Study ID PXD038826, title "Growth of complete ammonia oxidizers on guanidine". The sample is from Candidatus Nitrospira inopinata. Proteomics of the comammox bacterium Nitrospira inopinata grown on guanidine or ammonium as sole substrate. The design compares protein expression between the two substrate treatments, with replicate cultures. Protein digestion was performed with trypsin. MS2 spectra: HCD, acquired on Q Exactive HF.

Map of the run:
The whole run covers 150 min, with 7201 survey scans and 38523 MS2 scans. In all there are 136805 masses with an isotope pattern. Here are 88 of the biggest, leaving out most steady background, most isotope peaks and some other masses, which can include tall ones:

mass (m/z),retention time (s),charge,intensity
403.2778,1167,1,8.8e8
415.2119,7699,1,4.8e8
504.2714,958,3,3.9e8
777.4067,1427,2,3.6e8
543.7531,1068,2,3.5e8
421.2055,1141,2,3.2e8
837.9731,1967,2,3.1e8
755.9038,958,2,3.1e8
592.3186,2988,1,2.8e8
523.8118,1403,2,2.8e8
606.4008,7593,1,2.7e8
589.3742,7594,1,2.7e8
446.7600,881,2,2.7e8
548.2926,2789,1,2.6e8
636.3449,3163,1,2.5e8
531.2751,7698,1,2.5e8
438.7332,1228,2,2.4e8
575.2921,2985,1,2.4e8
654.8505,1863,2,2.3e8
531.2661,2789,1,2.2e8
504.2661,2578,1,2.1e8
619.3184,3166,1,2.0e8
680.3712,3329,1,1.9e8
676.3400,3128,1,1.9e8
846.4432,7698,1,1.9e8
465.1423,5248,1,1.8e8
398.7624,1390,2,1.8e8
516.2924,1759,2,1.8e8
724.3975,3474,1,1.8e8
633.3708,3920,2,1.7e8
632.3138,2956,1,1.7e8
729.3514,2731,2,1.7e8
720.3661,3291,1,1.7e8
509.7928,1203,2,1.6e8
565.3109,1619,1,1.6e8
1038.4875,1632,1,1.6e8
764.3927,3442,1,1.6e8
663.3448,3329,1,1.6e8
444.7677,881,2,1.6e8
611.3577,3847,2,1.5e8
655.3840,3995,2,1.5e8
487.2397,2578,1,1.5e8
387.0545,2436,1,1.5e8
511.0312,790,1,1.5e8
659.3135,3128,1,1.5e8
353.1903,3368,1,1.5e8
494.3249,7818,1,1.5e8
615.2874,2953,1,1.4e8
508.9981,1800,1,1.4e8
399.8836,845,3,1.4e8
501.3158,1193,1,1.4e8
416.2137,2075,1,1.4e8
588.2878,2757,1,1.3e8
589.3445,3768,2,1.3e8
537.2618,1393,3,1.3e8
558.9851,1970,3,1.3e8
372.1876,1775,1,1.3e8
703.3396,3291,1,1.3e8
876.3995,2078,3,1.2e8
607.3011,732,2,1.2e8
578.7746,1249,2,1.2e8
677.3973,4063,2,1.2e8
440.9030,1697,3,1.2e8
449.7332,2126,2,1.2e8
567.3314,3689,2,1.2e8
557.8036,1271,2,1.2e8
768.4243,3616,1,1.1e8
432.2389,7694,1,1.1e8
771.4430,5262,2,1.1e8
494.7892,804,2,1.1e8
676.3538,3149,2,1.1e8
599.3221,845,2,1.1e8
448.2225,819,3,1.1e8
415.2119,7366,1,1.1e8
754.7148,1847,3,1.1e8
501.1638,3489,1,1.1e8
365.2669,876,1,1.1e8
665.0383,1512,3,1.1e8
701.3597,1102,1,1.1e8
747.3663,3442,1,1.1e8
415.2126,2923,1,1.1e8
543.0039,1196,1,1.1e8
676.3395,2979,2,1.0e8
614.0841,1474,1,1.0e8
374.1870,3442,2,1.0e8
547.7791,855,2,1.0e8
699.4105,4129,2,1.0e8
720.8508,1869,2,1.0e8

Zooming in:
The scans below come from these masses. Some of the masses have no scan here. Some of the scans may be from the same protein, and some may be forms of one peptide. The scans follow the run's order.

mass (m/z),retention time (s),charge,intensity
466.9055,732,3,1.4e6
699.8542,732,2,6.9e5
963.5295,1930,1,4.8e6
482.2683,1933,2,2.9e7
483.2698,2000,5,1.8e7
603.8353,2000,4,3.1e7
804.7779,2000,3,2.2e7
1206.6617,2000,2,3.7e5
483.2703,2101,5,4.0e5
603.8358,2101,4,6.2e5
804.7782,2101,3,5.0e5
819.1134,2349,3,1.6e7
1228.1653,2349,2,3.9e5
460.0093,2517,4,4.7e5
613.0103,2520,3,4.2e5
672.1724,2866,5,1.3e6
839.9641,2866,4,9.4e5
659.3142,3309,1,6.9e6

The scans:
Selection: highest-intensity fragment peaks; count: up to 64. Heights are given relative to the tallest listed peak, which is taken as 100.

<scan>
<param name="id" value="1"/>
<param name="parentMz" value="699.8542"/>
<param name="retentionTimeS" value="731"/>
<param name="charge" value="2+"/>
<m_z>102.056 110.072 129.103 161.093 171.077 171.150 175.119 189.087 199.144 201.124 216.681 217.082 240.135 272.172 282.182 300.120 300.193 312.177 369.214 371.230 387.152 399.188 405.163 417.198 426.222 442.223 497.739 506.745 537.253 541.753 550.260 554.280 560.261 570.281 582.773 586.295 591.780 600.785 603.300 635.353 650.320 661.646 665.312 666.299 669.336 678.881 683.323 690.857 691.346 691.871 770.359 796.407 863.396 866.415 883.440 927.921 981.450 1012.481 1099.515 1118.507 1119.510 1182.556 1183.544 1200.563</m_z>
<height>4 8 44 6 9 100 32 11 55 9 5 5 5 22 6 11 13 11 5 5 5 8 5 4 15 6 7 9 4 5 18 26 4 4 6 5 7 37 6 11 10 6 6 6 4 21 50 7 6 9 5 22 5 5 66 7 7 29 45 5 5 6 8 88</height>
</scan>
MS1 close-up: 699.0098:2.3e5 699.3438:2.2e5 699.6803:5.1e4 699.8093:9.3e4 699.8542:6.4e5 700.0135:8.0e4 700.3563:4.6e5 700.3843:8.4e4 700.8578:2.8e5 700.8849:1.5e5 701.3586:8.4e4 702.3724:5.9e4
Peak labels: 175.12 is y1+ +R, 312.18 is y2+ +H, 426.22 is y3+ +N, 554.28 is y4+ +Q, 683.32 is y5+ +E, 796.41 is y6+ +I, 883.44 is y7+ +S, 442.22 is y7++, 1012.48 is y8+ +E, 506.75 is y8++, 1099.52 is y9+ +S, 550.26 is y9++, 1200.56 is y10+ +T, 600.79 is y10++, 650.32 is y11++ +V, 199.14 is b2+ +VV, 300.19 is b3+ +T, 603.30 is b6+ +SES, 537.25 is y4-NH3+, 665.31 is y5-H2O+, 666.30 is y5-NH3+, 866.42 is y7-NH3+, 497.74 is y8-H2O++, 541.75 is y9-NH3++, 1182.56 is y10-H2O+, 1183.54 is y10-NH3+, 591.78 is y10-H2O++, 282.18 is b3-H2O+, 369.21 is b4-H2O+, 171.15 is a2+, 691.35 is parent-NH3++, 161.09 is TS-CO internal, 171.08 is TS-H2O internal, 189.09 is TS internal, 201.12 is VT internal, 217.08 is SE internal, 405.16 is TSES internal, 417.20 is VTSE internal, 102.06 is E immonium, 110.07 is H immonium
Best hit: VVTSESIEQNHR (0.99)
Source protein: Putative Iron(III) dicitrate transport protein FecA (NITINOP_1884, A0A0S4KUJ1, Candidatus Nitrospira)

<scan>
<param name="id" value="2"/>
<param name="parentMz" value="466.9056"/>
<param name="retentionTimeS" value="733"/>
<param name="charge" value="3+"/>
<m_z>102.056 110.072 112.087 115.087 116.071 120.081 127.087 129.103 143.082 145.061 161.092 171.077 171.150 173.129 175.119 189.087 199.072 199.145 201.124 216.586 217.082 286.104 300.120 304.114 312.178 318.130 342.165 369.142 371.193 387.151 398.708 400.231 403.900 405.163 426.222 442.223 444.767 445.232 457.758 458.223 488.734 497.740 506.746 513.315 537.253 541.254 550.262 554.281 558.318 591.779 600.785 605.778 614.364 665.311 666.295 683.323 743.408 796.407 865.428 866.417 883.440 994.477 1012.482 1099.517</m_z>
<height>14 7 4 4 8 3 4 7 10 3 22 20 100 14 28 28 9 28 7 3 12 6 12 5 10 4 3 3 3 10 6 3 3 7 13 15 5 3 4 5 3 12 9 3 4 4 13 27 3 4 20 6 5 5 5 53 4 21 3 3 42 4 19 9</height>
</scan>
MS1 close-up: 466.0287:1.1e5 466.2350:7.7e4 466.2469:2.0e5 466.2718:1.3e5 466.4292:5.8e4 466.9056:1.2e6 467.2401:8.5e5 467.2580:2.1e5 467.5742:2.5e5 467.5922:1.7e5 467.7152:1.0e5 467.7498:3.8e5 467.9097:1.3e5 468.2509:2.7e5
Same neutral mass as scan 1, in a different charge state and at about the same time. Recurring here: that scan's y6+, y7+, y7++, y8+, y8++, y9+, y9++ and y10++.
Peak labels: 175.12 is y1+ +R, 312.18 is y2+ +H, 426.22 is y3+ +N, 554.28 is y4+ +Q, 683.32 is y5+ +E, 342.17 is y5++, 796.41 is y6+ +I, 398.71 is y6++, 883.44 is y7+ +S, 442.22 is y7++, 1012.48 is y8+ +E, 506.75 is y8++, 1099.52 is y9+ +S, 550.26 is y9++, 600.79 is y10++ +T, 199.15 is b2+ +VV, 537.25 is y4-NH3+, 665.31 is y5-H2O+, 666.30 is y5-NH3+, 865.43 is y7-H2O+, 866.42 is y7-NH3+, 994.48 is y8-H2O+, 497.74 is y8-H2O++, 541.25 is y9-H2O++, 591.78 is y10-H2O++, 171.15 is a2+, 161.09 is TS-CO internal, 171.08 is TS-H2O internal, 173.13 is VT-CO internal, 189.09 is TS internal, 199.07 is SE-H2O internal, 201.12 is VT internal, 217.08 is SE internal, 286.10 is SES-H2O internal, 300.12 is TSE-H2O internal, 304.11 is SES internal, 318.13 is TSE internal, 371.19 is IEQ internal, 405.16 is TSES internal, 458.22 is SIEQ internal, 102.06 is E immonium, 110.07 is H immonium, 112.09 is R-NH3 immonium
Best hit: VVTSESIEQNHR (0.99)
Source protein: Putative Iron(III) dicitrate transport protein FecA (NITINOP_1884, A0A0S4KUJ1, Candidatus Nitrospira)

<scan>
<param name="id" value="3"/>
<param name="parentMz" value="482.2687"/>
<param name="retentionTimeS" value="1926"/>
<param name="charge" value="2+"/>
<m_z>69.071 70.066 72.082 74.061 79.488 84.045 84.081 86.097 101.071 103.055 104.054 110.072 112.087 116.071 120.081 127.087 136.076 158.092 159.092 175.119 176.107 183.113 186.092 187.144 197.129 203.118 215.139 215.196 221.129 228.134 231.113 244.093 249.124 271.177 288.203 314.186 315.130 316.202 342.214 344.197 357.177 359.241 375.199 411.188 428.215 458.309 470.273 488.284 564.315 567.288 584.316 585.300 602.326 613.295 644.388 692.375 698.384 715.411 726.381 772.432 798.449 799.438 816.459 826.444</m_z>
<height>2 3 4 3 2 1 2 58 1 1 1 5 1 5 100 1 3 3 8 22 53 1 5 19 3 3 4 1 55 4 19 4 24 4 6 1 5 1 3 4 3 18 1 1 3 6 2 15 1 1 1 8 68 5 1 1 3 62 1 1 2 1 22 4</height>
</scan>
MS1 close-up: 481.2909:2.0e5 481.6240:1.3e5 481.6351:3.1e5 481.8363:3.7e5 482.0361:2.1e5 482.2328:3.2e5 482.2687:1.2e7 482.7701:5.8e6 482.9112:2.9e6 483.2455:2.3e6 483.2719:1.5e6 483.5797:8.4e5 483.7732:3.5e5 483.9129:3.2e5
Peak labels: 175.12 is y1+ +R, 288.20 is y2+ +L, 359.24 is y3+ +A, 488.28 is y4+ +E, 602.33 is y5+ +N, 715.41 is y6+ +I, 816.46 is y7+ +T, 249.12 is b2+ +FT, 158.09 is y1-NH3+, 271.18 is y2-NH3+, 342.21 is y3-NH3+, 470.27 is y4-H2O+, 584.32 is y5-H2O+, 585.30 is y5-NH3+, 698.38 is y6-NH3+, 798.45 is y7-H2O+, 799.44 is y7-NH3+, 231.11 is b2-H2O+, 344.20 is b3-H2O+, 221.13 is a2+, 187.14 is TI-CO internal, 197.13 is TI-H2O internal, 215.14 is TI internal, 228.13 is IN internal, 244.09 is NE internal, 315.13 is NEA internal, 357.18 is INE internal, 428.22 is INEA internal, 74.06 is T immonium, 84.05 is E-H2O immonium, 86.10 is L/I immonium, 112.09 is R-NH3 immonium, 120.08 is F immonium
Best hit: FTINEALR (0.99)
Source protein: Putative Iron(III) dicitrate transport protein FecA (NITINOP_1884, A0A0S4KUJ1, Candidatus Nitrospira)

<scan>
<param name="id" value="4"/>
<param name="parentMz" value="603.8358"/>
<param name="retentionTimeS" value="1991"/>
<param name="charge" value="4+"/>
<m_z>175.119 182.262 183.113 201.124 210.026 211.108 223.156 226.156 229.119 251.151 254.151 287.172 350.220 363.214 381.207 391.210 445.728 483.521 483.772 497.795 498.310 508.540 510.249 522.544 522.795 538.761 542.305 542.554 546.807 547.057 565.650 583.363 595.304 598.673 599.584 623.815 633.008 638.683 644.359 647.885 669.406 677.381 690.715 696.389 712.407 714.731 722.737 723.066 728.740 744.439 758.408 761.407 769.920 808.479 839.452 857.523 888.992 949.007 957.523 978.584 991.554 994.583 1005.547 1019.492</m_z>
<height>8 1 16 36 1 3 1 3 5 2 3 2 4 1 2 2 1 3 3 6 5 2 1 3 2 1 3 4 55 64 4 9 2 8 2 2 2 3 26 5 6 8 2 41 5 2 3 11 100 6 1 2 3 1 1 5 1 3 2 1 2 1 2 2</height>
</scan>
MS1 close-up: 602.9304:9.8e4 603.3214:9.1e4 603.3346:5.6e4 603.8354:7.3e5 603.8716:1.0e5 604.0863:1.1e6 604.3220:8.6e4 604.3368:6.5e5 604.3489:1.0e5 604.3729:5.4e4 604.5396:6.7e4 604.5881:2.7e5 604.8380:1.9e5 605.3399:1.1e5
Peak labels: 175.12 is y1+ +R, 669.41 is y6+, 498.31 is y9++ +GIR, 583.36 is y11++ +GL, 647.89 is y12++ +E, 712.41 is y13++ +E, 769.92 is y14++ +D, 565.65 is y15+++ +R, 598.67 is y16+++ +V, 644.36 is y17+++ +H, 677.38 is y18+++ +V, 696.39 is y19+++ +G, 522.54 is y19++++, 728.74 is y20+++ +P, 546.81 is y20++++, 229.12 is b2+ +EV, 808.48 is y7-NH3+, 978.58 is y9-NH3+, 761.41 is y14-NH3++, 839.45 is y15-NH3++, 888.99 is y16-NH3++, 957.52 is y17-NH3++, 211.11 is b2-H2O+, 201.12 is a2+, 599.58 is parent-NH3++++, 254.15 is VPG internal, 391.21 is PGVH internal, 522.80 is y19++++ M+1, 547.06 is y20++++ M+1
Best hit: EVPGVHVRDEEGLGIRPNIGIR (0.99)
Source protein: Putative Iron(III) dicitrate transport protein FecA (NITINOP_1884, A0A0S4KUJ1, Candidatus Nitrospira)

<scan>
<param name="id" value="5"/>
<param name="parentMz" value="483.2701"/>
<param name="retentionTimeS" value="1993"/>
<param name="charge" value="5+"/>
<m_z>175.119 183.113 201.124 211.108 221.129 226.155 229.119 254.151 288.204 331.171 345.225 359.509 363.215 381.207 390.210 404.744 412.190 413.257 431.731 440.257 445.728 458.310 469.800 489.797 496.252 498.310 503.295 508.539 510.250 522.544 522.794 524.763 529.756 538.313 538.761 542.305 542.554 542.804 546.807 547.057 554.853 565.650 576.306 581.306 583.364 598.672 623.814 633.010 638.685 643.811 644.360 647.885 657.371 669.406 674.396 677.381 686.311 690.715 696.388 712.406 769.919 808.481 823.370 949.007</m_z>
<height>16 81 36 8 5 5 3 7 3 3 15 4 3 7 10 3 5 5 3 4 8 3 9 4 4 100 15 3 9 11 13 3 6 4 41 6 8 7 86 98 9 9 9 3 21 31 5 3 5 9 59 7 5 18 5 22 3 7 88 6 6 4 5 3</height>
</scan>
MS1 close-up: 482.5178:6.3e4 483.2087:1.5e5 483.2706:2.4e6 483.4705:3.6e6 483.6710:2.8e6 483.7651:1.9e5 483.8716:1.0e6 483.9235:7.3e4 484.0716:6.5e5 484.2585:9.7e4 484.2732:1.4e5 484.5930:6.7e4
The same neutral mass as scan 4, at another charge and at about the same time. Recurring here: that scan's y12++, y13++, y14++, y15+++, y16+++, y17+++, y18+++ and y19+++.
Peak labels: 175.12 is y1+ +R, 288.20 is y2+ +I, 345.23 is y3+ +G, 458.31 is y4+ +I, 669.41 is y6+ +PN, 413.26 is y7++ +R, 469.80 is y8++ +I, 498.31 is y9++ +G, 554.85 is y10++ +L, 583.36 is y11++ +G, 647.89 is y12++ +E, 712.41 is y13++ +E, 769.92 is y14++ +D, 565.65 is y15+++ +R, 598.67 is y16+++ +V, 644.36 is y17+++ +H, 677.38 is y18+++ +V, 696.39 is y19+++ +G, 229.12 is b2+ +EV, 808.48 is y7-NH3+, 404.74 is y7-NH3++, 489.80 is y9-NH3++, 211.11 is b2-H2O+, 643.81 is b12-H2O++, 201.12 is a2+, 254.15 is VPG internal
Best hit: EVPGVHVRDEEGLGIRPNIGIR (0.99)
Source protein: Putative Iron(III) dicitrate transport protein FecA (NITINOP_1884, A0A0S4KUJ1, Candidatus Nitrospira)

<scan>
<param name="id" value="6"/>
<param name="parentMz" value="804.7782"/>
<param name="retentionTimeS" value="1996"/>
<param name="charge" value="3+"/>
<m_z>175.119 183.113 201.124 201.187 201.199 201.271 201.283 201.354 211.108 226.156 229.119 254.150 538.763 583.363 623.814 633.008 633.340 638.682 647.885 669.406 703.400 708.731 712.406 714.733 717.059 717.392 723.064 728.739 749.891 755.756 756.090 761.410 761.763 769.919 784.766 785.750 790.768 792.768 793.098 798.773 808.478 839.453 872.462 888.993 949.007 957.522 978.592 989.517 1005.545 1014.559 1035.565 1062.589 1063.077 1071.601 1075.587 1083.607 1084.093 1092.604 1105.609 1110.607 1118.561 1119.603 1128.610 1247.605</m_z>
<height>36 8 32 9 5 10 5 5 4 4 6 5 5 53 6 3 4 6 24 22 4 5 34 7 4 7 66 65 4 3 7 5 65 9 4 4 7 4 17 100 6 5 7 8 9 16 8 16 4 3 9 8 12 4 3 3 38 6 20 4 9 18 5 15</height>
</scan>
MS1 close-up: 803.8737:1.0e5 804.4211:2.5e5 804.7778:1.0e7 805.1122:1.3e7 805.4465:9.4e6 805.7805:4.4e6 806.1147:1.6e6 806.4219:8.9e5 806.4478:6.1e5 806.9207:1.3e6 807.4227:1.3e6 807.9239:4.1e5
The same neutral mass as scan 4, in a different charge state and at about the same time. The peaks in common include scan 4's b2+, y1+, y6+, y11++, y12++, y13++, y14++ and y20+++.
Peak labels: 175.12 is y1+ +R, 669.41 is y6+, 583.36 is y11++, 647.89 is y12++ +E, 712.41 is y13++ +E, 769.92 is y14++ +D, 1092.60 is y20++, 728.74 is y20+++, 761.76 is y21+++ +V, 229.12 is b2+ +EV, 989.52 is b9+, 1118.56 is b10+ +E, 1247.61 is b11+ +E, 872.46 is b16++, 1119.60 is b21++, 808.48 is y7-NH3+, 978.59 is y9-NH3+, 703.40 is y13-H2O++, 761.41 is y14-NH3++, 839.45 is y15-NH3++, 888.99 is y16-NH3++, 957.52 is y17-NH3++, 1035.57 is y19-NH3++, 1083.61 is y20-H2O++, 1084.09 is y20-NH3++, 211.11 is b2-H2O+, 1110.61 is b21-H2O++, 201.12 is a2+, 798.77 is parent-H2O+++, 254.15 is VPG internal
Best hit: EVPGVHVRDEEGLGIRPNIGIR (0.90)
Source protein: Putative Iron(III) dicitrate transport protein FecA (NITINOP_1884, A0A0S4KUJ1, Candidatus Nitrospira)

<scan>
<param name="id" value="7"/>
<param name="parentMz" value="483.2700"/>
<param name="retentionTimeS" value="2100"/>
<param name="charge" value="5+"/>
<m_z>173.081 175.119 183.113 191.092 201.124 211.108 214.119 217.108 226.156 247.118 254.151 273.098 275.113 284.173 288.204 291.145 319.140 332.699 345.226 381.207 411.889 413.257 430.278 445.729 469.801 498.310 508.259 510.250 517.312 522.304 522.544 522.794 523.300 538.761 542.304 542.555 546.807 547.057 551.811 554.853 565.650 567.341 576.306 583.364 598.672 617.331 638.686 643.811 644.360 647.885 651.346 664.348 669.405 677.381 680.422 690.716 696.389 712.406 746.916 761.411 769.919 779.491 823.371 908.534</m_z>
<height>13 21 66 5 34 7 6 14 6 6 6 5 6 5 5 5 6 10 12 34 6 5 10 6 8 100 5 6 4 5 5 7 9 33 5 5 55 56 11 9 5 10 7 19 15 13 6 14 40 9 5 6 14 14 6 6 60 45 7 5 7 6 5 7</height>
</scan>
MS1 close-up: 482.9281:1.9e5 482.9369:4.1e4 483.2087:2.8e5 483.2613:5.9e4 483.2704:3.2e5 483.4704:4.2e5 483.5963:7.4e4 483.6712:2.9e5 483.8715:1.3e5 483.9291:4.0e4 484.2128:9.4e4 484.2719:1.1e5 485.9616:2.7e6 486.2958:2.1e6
Same neutral mass as scan 4, in a different charge state, but 2 min later. Shared peaks include scan 4's y12++, y13++, y14++, y15+++, y16+++, y17+++, y18+++ and y19+++.
Peak labels: 175.12 is y1+ +R, 288.20 is y2+ +I, 345.23 is y3+ +G, 669.41 is y6+ +PNI, 413.26 is y7++ +R, 469.80 is y8++ +I, 498.31 is y9++ +G, 554.85 is y10++ +L, 583.36 is y11++ +G, 647.89 is y12++ +E, 712.41 is y13++ +E, 769.92 is y14++ +D, 565.65 is y15+++ +R, 598.67 is y16+++ +V, 644.36 is y17+++ +H, 677.38 is y18+++ +V, 696.39 is y19+++ +G, 761.41 is y14-NH3++, 211.11 is b2-H2O+, 643.81 is b12-H2O++, 201.12 is a2+, 254.15 is VPG internal
Best hit: EVPGVHVRDEEGLGIRPNIGIR (0.99)
Source protein: Putative Iron(III) dicitrate transport protein FecA (NITINOP_1884, A0A0S4KUJ1, Candidatus Nitrospira)

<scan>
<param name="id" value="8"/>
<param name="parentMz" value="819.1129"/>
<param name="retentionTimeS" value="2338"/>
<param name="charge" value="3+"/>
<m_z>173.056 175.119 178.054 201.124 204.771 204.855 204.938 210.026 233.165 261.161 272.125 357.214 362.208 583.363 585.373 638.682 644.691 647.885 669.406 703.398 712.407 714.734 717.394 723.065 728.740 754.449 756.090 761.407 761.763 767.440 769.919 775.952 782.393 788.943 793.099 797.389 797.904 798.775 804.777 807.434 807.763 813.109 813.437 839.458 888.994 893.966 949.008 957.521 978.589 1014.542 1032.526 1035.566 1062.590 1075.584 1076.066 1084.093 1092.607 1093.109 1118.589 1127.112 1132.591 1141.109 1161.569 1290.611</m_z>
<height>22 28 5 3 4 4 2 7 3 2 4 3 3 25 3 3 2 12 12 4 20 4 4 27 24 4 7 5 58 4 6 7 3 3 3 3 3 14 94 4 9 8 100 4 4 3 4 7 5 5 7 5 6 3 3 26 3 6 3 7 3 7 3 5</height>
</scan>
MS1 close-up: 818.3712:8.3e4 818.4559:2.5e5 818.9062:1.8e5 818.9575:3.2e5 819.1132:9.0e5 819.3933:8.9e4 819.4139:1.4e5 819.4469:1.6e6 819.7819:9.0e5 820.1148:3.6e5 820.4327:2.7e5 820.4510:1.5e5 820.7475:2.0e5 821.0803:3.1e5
Peak labels: 175.12 is y1+ +R, 669.41 is y6+, 583.36 is y11++, 647.89 is y12++ +E, 712.41 is y13++ +E, 769.92 is y14++ +D, 1092.61 is y20++, 728.74 is y20+++, 761.76 is y21+++ +V, 173.06 is b1+ +[+43.0058]-E, 272.13 is b2+ +V, 1032.53 is b9+, 1161.57 is b10+ +E, 1290.61 is b11+ +E, 893.97 is b16++, 1141.11 is b21++, 978.59 is y9-NH3+, 703.40 is y13-H2O++, 839.46 is y15-NH3++, 888.99 is y16-NH3++, 957.52 is y17-NH3++, 1035.57 is y19-NH3++, 1084.09 is y20-NH3++, 1132.59 is b21-NH3++, 813.11 is parent-H2O+++, 813.44 is parent-NH3+++, 1093.11 is y20++ M+1
Best hit: [+43.0058]-EVPGVHVRDEEGLGIRPNIGIR (0.40)
Source protein: Putative Iron(III) dicitrate transport protein FecA (NITINOP_1884, A0A0S4KUJ1, Candidatus Nitrospira), if the peptide is right

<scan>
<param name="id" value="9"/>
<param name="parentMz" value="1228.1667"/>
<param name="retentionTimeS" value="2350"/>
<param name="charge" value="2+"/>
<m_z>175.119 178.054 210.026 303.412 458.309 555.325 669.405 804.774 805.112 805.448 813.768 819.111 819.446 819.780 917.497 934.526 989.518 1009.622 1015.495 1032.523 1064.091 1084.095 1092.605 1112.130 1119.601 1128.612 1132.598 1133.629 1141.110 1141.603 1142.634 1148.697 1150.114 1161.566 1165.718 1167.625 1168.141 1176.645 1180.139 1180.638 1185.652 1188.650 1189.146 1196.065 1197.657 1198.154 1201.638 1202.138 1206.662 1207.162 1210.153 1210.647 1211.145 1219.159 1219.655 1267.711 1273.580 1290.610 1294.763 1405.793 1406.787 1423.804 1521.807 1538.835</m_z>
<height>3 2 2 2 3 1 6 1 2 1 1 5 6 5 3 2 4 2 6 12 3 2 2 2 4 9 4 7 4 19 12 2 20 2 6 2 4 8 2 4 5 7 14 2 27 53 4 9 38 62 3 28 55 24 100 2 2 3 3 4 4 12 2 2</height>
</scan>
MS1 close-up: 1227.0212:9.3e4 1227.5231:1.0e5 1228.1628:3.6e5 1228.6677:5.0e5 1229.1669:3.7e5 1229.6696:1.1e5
Peak labels: 175.12 is y1+ +R, 458.31 is y4+ +IGI, 669.41 is y6+ +PN, 1165.72 is y11+, 1294.76 is y12+ +E, 1423.80 is y13+ +E, 1538.84 is y14+ +D, 1092.61 is y20++, 917.50 is b8+, 1032.52 is b9+ +D, 1161.57 is b10+ +E, 1290.61 is b11+ +E, 1141.11 is b21++, 555.33 is y5-NH3+, 1148.70 is y11-NH3+, 1405.79 is y13-H2O+, 1406.79 is y13-NH3+, 1521.81 is y14-NH3+, 1084.10 is y20-NH3++, 1133.63 is y21-NH3++, 1015.50 is b9-NH3+, 1273.58 is b11-NH3+, 1132.60 is b21-NH3++, 1219.16 is parent-H2O++, 1219.66 is parent-NH3++
Best hit: [+43.0058]-EVPGVHVRDEEGLGIRPNIGIR (0.40)
Source protein: Putative Iron(III) dicitrate transport protein FecA (NITINOP_1884, A0A0S4KUJ1, Candidatus Nitrospira), if the peptide is right

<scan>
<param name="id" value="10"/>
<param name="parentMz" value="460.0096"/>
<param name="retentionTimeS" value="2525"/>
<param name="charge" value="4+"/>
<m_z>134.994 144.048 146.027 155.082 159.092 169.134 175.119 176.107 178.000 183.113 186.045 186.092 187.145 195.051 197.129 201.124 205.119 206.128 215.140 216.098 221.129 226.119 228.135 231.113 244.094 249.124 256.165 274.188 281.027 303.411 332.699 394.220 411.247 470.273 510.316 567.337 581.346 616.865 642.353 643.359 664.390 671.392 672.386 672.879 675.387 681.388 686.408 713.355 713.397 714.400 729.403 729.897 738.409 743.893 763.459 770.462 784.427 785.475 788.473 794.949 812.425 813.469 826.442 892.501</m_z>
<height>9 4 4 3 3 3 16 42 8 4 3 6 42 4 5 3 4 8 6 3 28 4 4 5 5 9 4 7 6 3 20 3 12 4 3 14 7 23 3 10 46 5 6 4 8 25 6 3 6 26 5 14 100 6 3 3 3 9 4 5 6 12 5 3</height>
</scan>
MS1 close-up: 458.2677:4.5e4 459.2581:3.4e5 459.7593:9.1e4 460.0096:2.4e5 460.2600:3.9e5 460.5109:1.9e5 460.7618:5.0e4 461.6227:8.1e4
Peak labels: 175.12 is y1+ +R, 274.19 is y2+ +V, 411.25 is y3+ +H, 206.13 is y3++, 510.32 is y4+ +V, 567.34 is y5+ +G, 664.39 is y6+ +P, 332.70 is y6++, 763.46 is y7+ +V, 892.50 is y8+ +E, 581.35 is y10++ +LR, 616.87 is y11++ +A, 681.39 is y12++ +E, 738.41 is y13++ +N, 794.95 is y14++ +I, 249.12 is b2+ +FT, 394.22 is y3-NH3+, 672.39 is y12-H2O++, 672.88 is y12-NH3++, 729.40 is y13-H2O++, 729.90 is y13-NH3++, 231.11 is b2-H2O+, 221.13 is a2+, 155.08 is PG internal, 169.13 is VP-CO internal, 187.15 is TI-CO internal, 197.13 is VP internal, 215.14 is TI internal, 216.10 is NE-CO internal, 228.14 is IN internal, 244.09 is NE internal, 470.27 is EALR internal
Best hit: FTINEALREVPGVHVR (0.99)
Source protein: Putative Iron(III) dicitrate transport protein FecA (NITINOP_1884, A0A0S4KUJ1, Candidatus Nitrospira)

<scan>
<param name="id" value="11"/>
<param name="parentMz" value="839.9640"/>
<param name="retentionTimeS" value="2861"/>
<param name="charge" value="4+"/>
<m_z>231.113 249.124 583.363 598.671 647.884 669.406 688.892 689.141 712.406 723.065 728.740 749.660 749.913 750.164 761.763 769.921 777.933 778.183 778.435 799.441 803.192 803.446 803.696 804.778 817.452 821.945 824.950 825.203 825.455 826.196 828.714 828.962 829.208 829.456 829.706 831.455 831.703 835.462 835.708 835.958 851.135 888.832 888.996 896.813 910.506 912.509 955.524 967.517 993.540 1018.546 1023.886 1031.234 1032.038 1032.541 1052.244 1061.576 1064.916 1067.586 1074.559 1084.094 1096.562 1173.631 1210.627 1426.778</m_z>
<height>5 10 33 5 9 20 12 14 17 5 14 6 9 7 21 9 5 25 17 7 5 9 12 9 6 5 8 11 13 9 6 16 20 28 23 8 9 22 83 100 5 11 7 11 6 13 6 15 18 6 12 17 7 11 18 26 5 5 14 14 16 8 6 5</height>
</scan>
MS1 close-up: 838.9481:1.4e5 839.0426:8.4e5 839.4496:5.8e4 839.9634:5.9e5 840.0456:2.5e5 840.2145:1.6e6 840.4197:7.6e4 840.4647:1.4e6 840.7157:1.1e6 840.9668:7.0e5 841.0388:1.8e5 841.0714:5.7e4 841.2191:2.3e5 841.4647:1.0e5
Compared with scan 5, the neutral mass is about 944.51 Da heavier. Shared peaks include that scan's y6+, y11++, y12++, y13++, y14++ and y16+++. Shifted by that mass: that scan's b2+ to 1173.63 (b10+ here).
Peak labels: 669.41 is y6+, 583.36 is y11++, 647.88 is y12++ +E, 712.41 is y13++ +E, 769.92 is y14++ +D, 598.67 is y16+++ +VR, 728.74 is y20+++, 761.76 is y21+++ +V, 804.78 is y22+++ +E, 749.66 is y27++++, 777.93 is y28++++ +I, 803.19 is y29++++ +T, 249.12 is b2+ +FT, 1074.56 is b9+, 1173.63 is b10+ +V, 1426.78 is b13+ +PGV, 967.52 is b17++, 1032.04 is b18++ +E, 1096.56 is b19++ +E, 896.81 is b24+++, 1023.89 is b28+++, 1061.58 is b29+++ +I, 889.00 is y16-NH3++, 1084.09 is y20-NH3++, 231.11 is b2-H2O+, 835.46 is parent-H2O++++, 835.71 is parent-NH3++++, 749.91 is y27++++ M+1, 750.16 is y27++++ M+2, 803.45 is y29++++ M+1, 803.70 is y29++++ M+2, 835.96 is parent-NH3++++ M+1, 1032.54 is b18++ M+1
Best hit: FTINEALREVPGVHVRDEEGLGIRPNIGIR (0.90)
Source protein: Putative Iron(III) dicitrate transport protein FecA (NITINOP_1884, A0A0S4KUJ1, Candidatus Nitrospira)

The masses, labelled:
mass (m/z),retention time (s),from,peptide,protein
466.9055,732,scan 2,VVTSESIEQNHR,Putative Iron(III) dicitrate transport protein FecA (A0A0S4KUJ1)
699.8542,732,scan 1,VVTSESIEQNHR,Putative Iron(III) dicitrate transport protein FecA (A0A0S4KUJ1)
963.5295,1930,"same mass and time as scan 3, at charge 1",FTINEALR,Putative Iron(III) dicitrate transport protein FecA (A0A0S4KUJ1)
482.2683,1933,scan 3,FTINEALR,Putative Iron(III) dicitrate transport protein FecA (A0A0S4KUJ1)
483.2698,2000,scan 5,EVPGVHVRDEEGLGIRPNIGIR,Putative Iron(III) dicitrate transport protein FecA (A0A0S4KUJ1)
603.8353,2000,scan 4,EVPGVHVRDEEGLGIRPNIGIR,Putative Iron(III) dicitrate transport protein FecA (A0A0S4KUJ1)
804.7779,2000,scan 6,EVPGVHVRDEEGLGIRPNIGIR,Putative Iron(III) dicitrate transport protein FecA (A0A0S4KUJ1)
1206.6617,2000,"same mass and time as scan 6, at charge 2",EVPGVHVRDEEGLGIRPNIGIR,Putative Iron(III) dicitrate transport protein FecA (A0A0S4KUJ1)
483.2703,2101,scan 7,EVPGVHVRDEEGLGIRPNIGIR,Putative Iron(III) dicitrate transport protein FecA (A0A0S4KUJ1)
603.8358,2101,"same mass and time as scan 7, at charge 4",EVPGVHVRDEEGLGIRPNIGIR,Putative Iron(III) dicitrate transport protein FecA (A0A0S4KUJ1)
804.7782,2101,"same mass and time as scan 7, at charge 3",EVPGVHVRDEEGLGIRPNIGIR,Putative Iron(III) dicitrate transport protein FecA (A0A0S4KUJ1)
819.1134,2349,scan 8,[+43.0058]-EVPGVHVRDEEGLGIRPNIGIR (only a guess),"Putative Iron(III) dicitrate transport protein FecA (A0A0S4KUJ1), if the peptide is right"
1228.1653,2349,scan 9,[+43.0058]-EVPGVHVRDEEGLGIRPNIGIR (only a guess),"Putative Iron(III) dicitrate transport protein FecA (A0A0S4KUJ1), if the peptide is right"
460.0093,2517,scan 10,FTINEALREVPGVHVR,Putative Iron(III) dicitrate transport protein FecA (A0A0S4KUJ1)
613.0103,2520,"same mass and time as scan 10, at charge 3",FTINEALREVPGVHVR,Putative Iron(III) dicitrate transport protein FecA (A0A0S4KUJ1)
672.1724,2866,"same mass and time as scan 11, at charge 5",FTINEALREVPGVHVRDEEGLGIRPNIGIR,Putative Iron(III) dicitrate transport protein FecA (A0A0S4KUJ1)
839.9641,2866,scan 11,FTINEALREVPGVHVRDEEGLGIRPNIGIR,Putative Iron(III) dicitrate transport protein FecA (A0A0S4KUJ1)
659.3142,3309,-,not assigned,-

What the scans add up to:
- Scans 1, 2, 3, 4, 5, 6, 7, 10 and 11: 5 peptides of Putative Iron(III) dicitrate transport protein FecA (NITINOP_1884, A0A0S4KUJ1, Candidatus Nitrospira). These scans cover residues 95-136 of its 790 residues. Scans 8 and 9 may belong here too.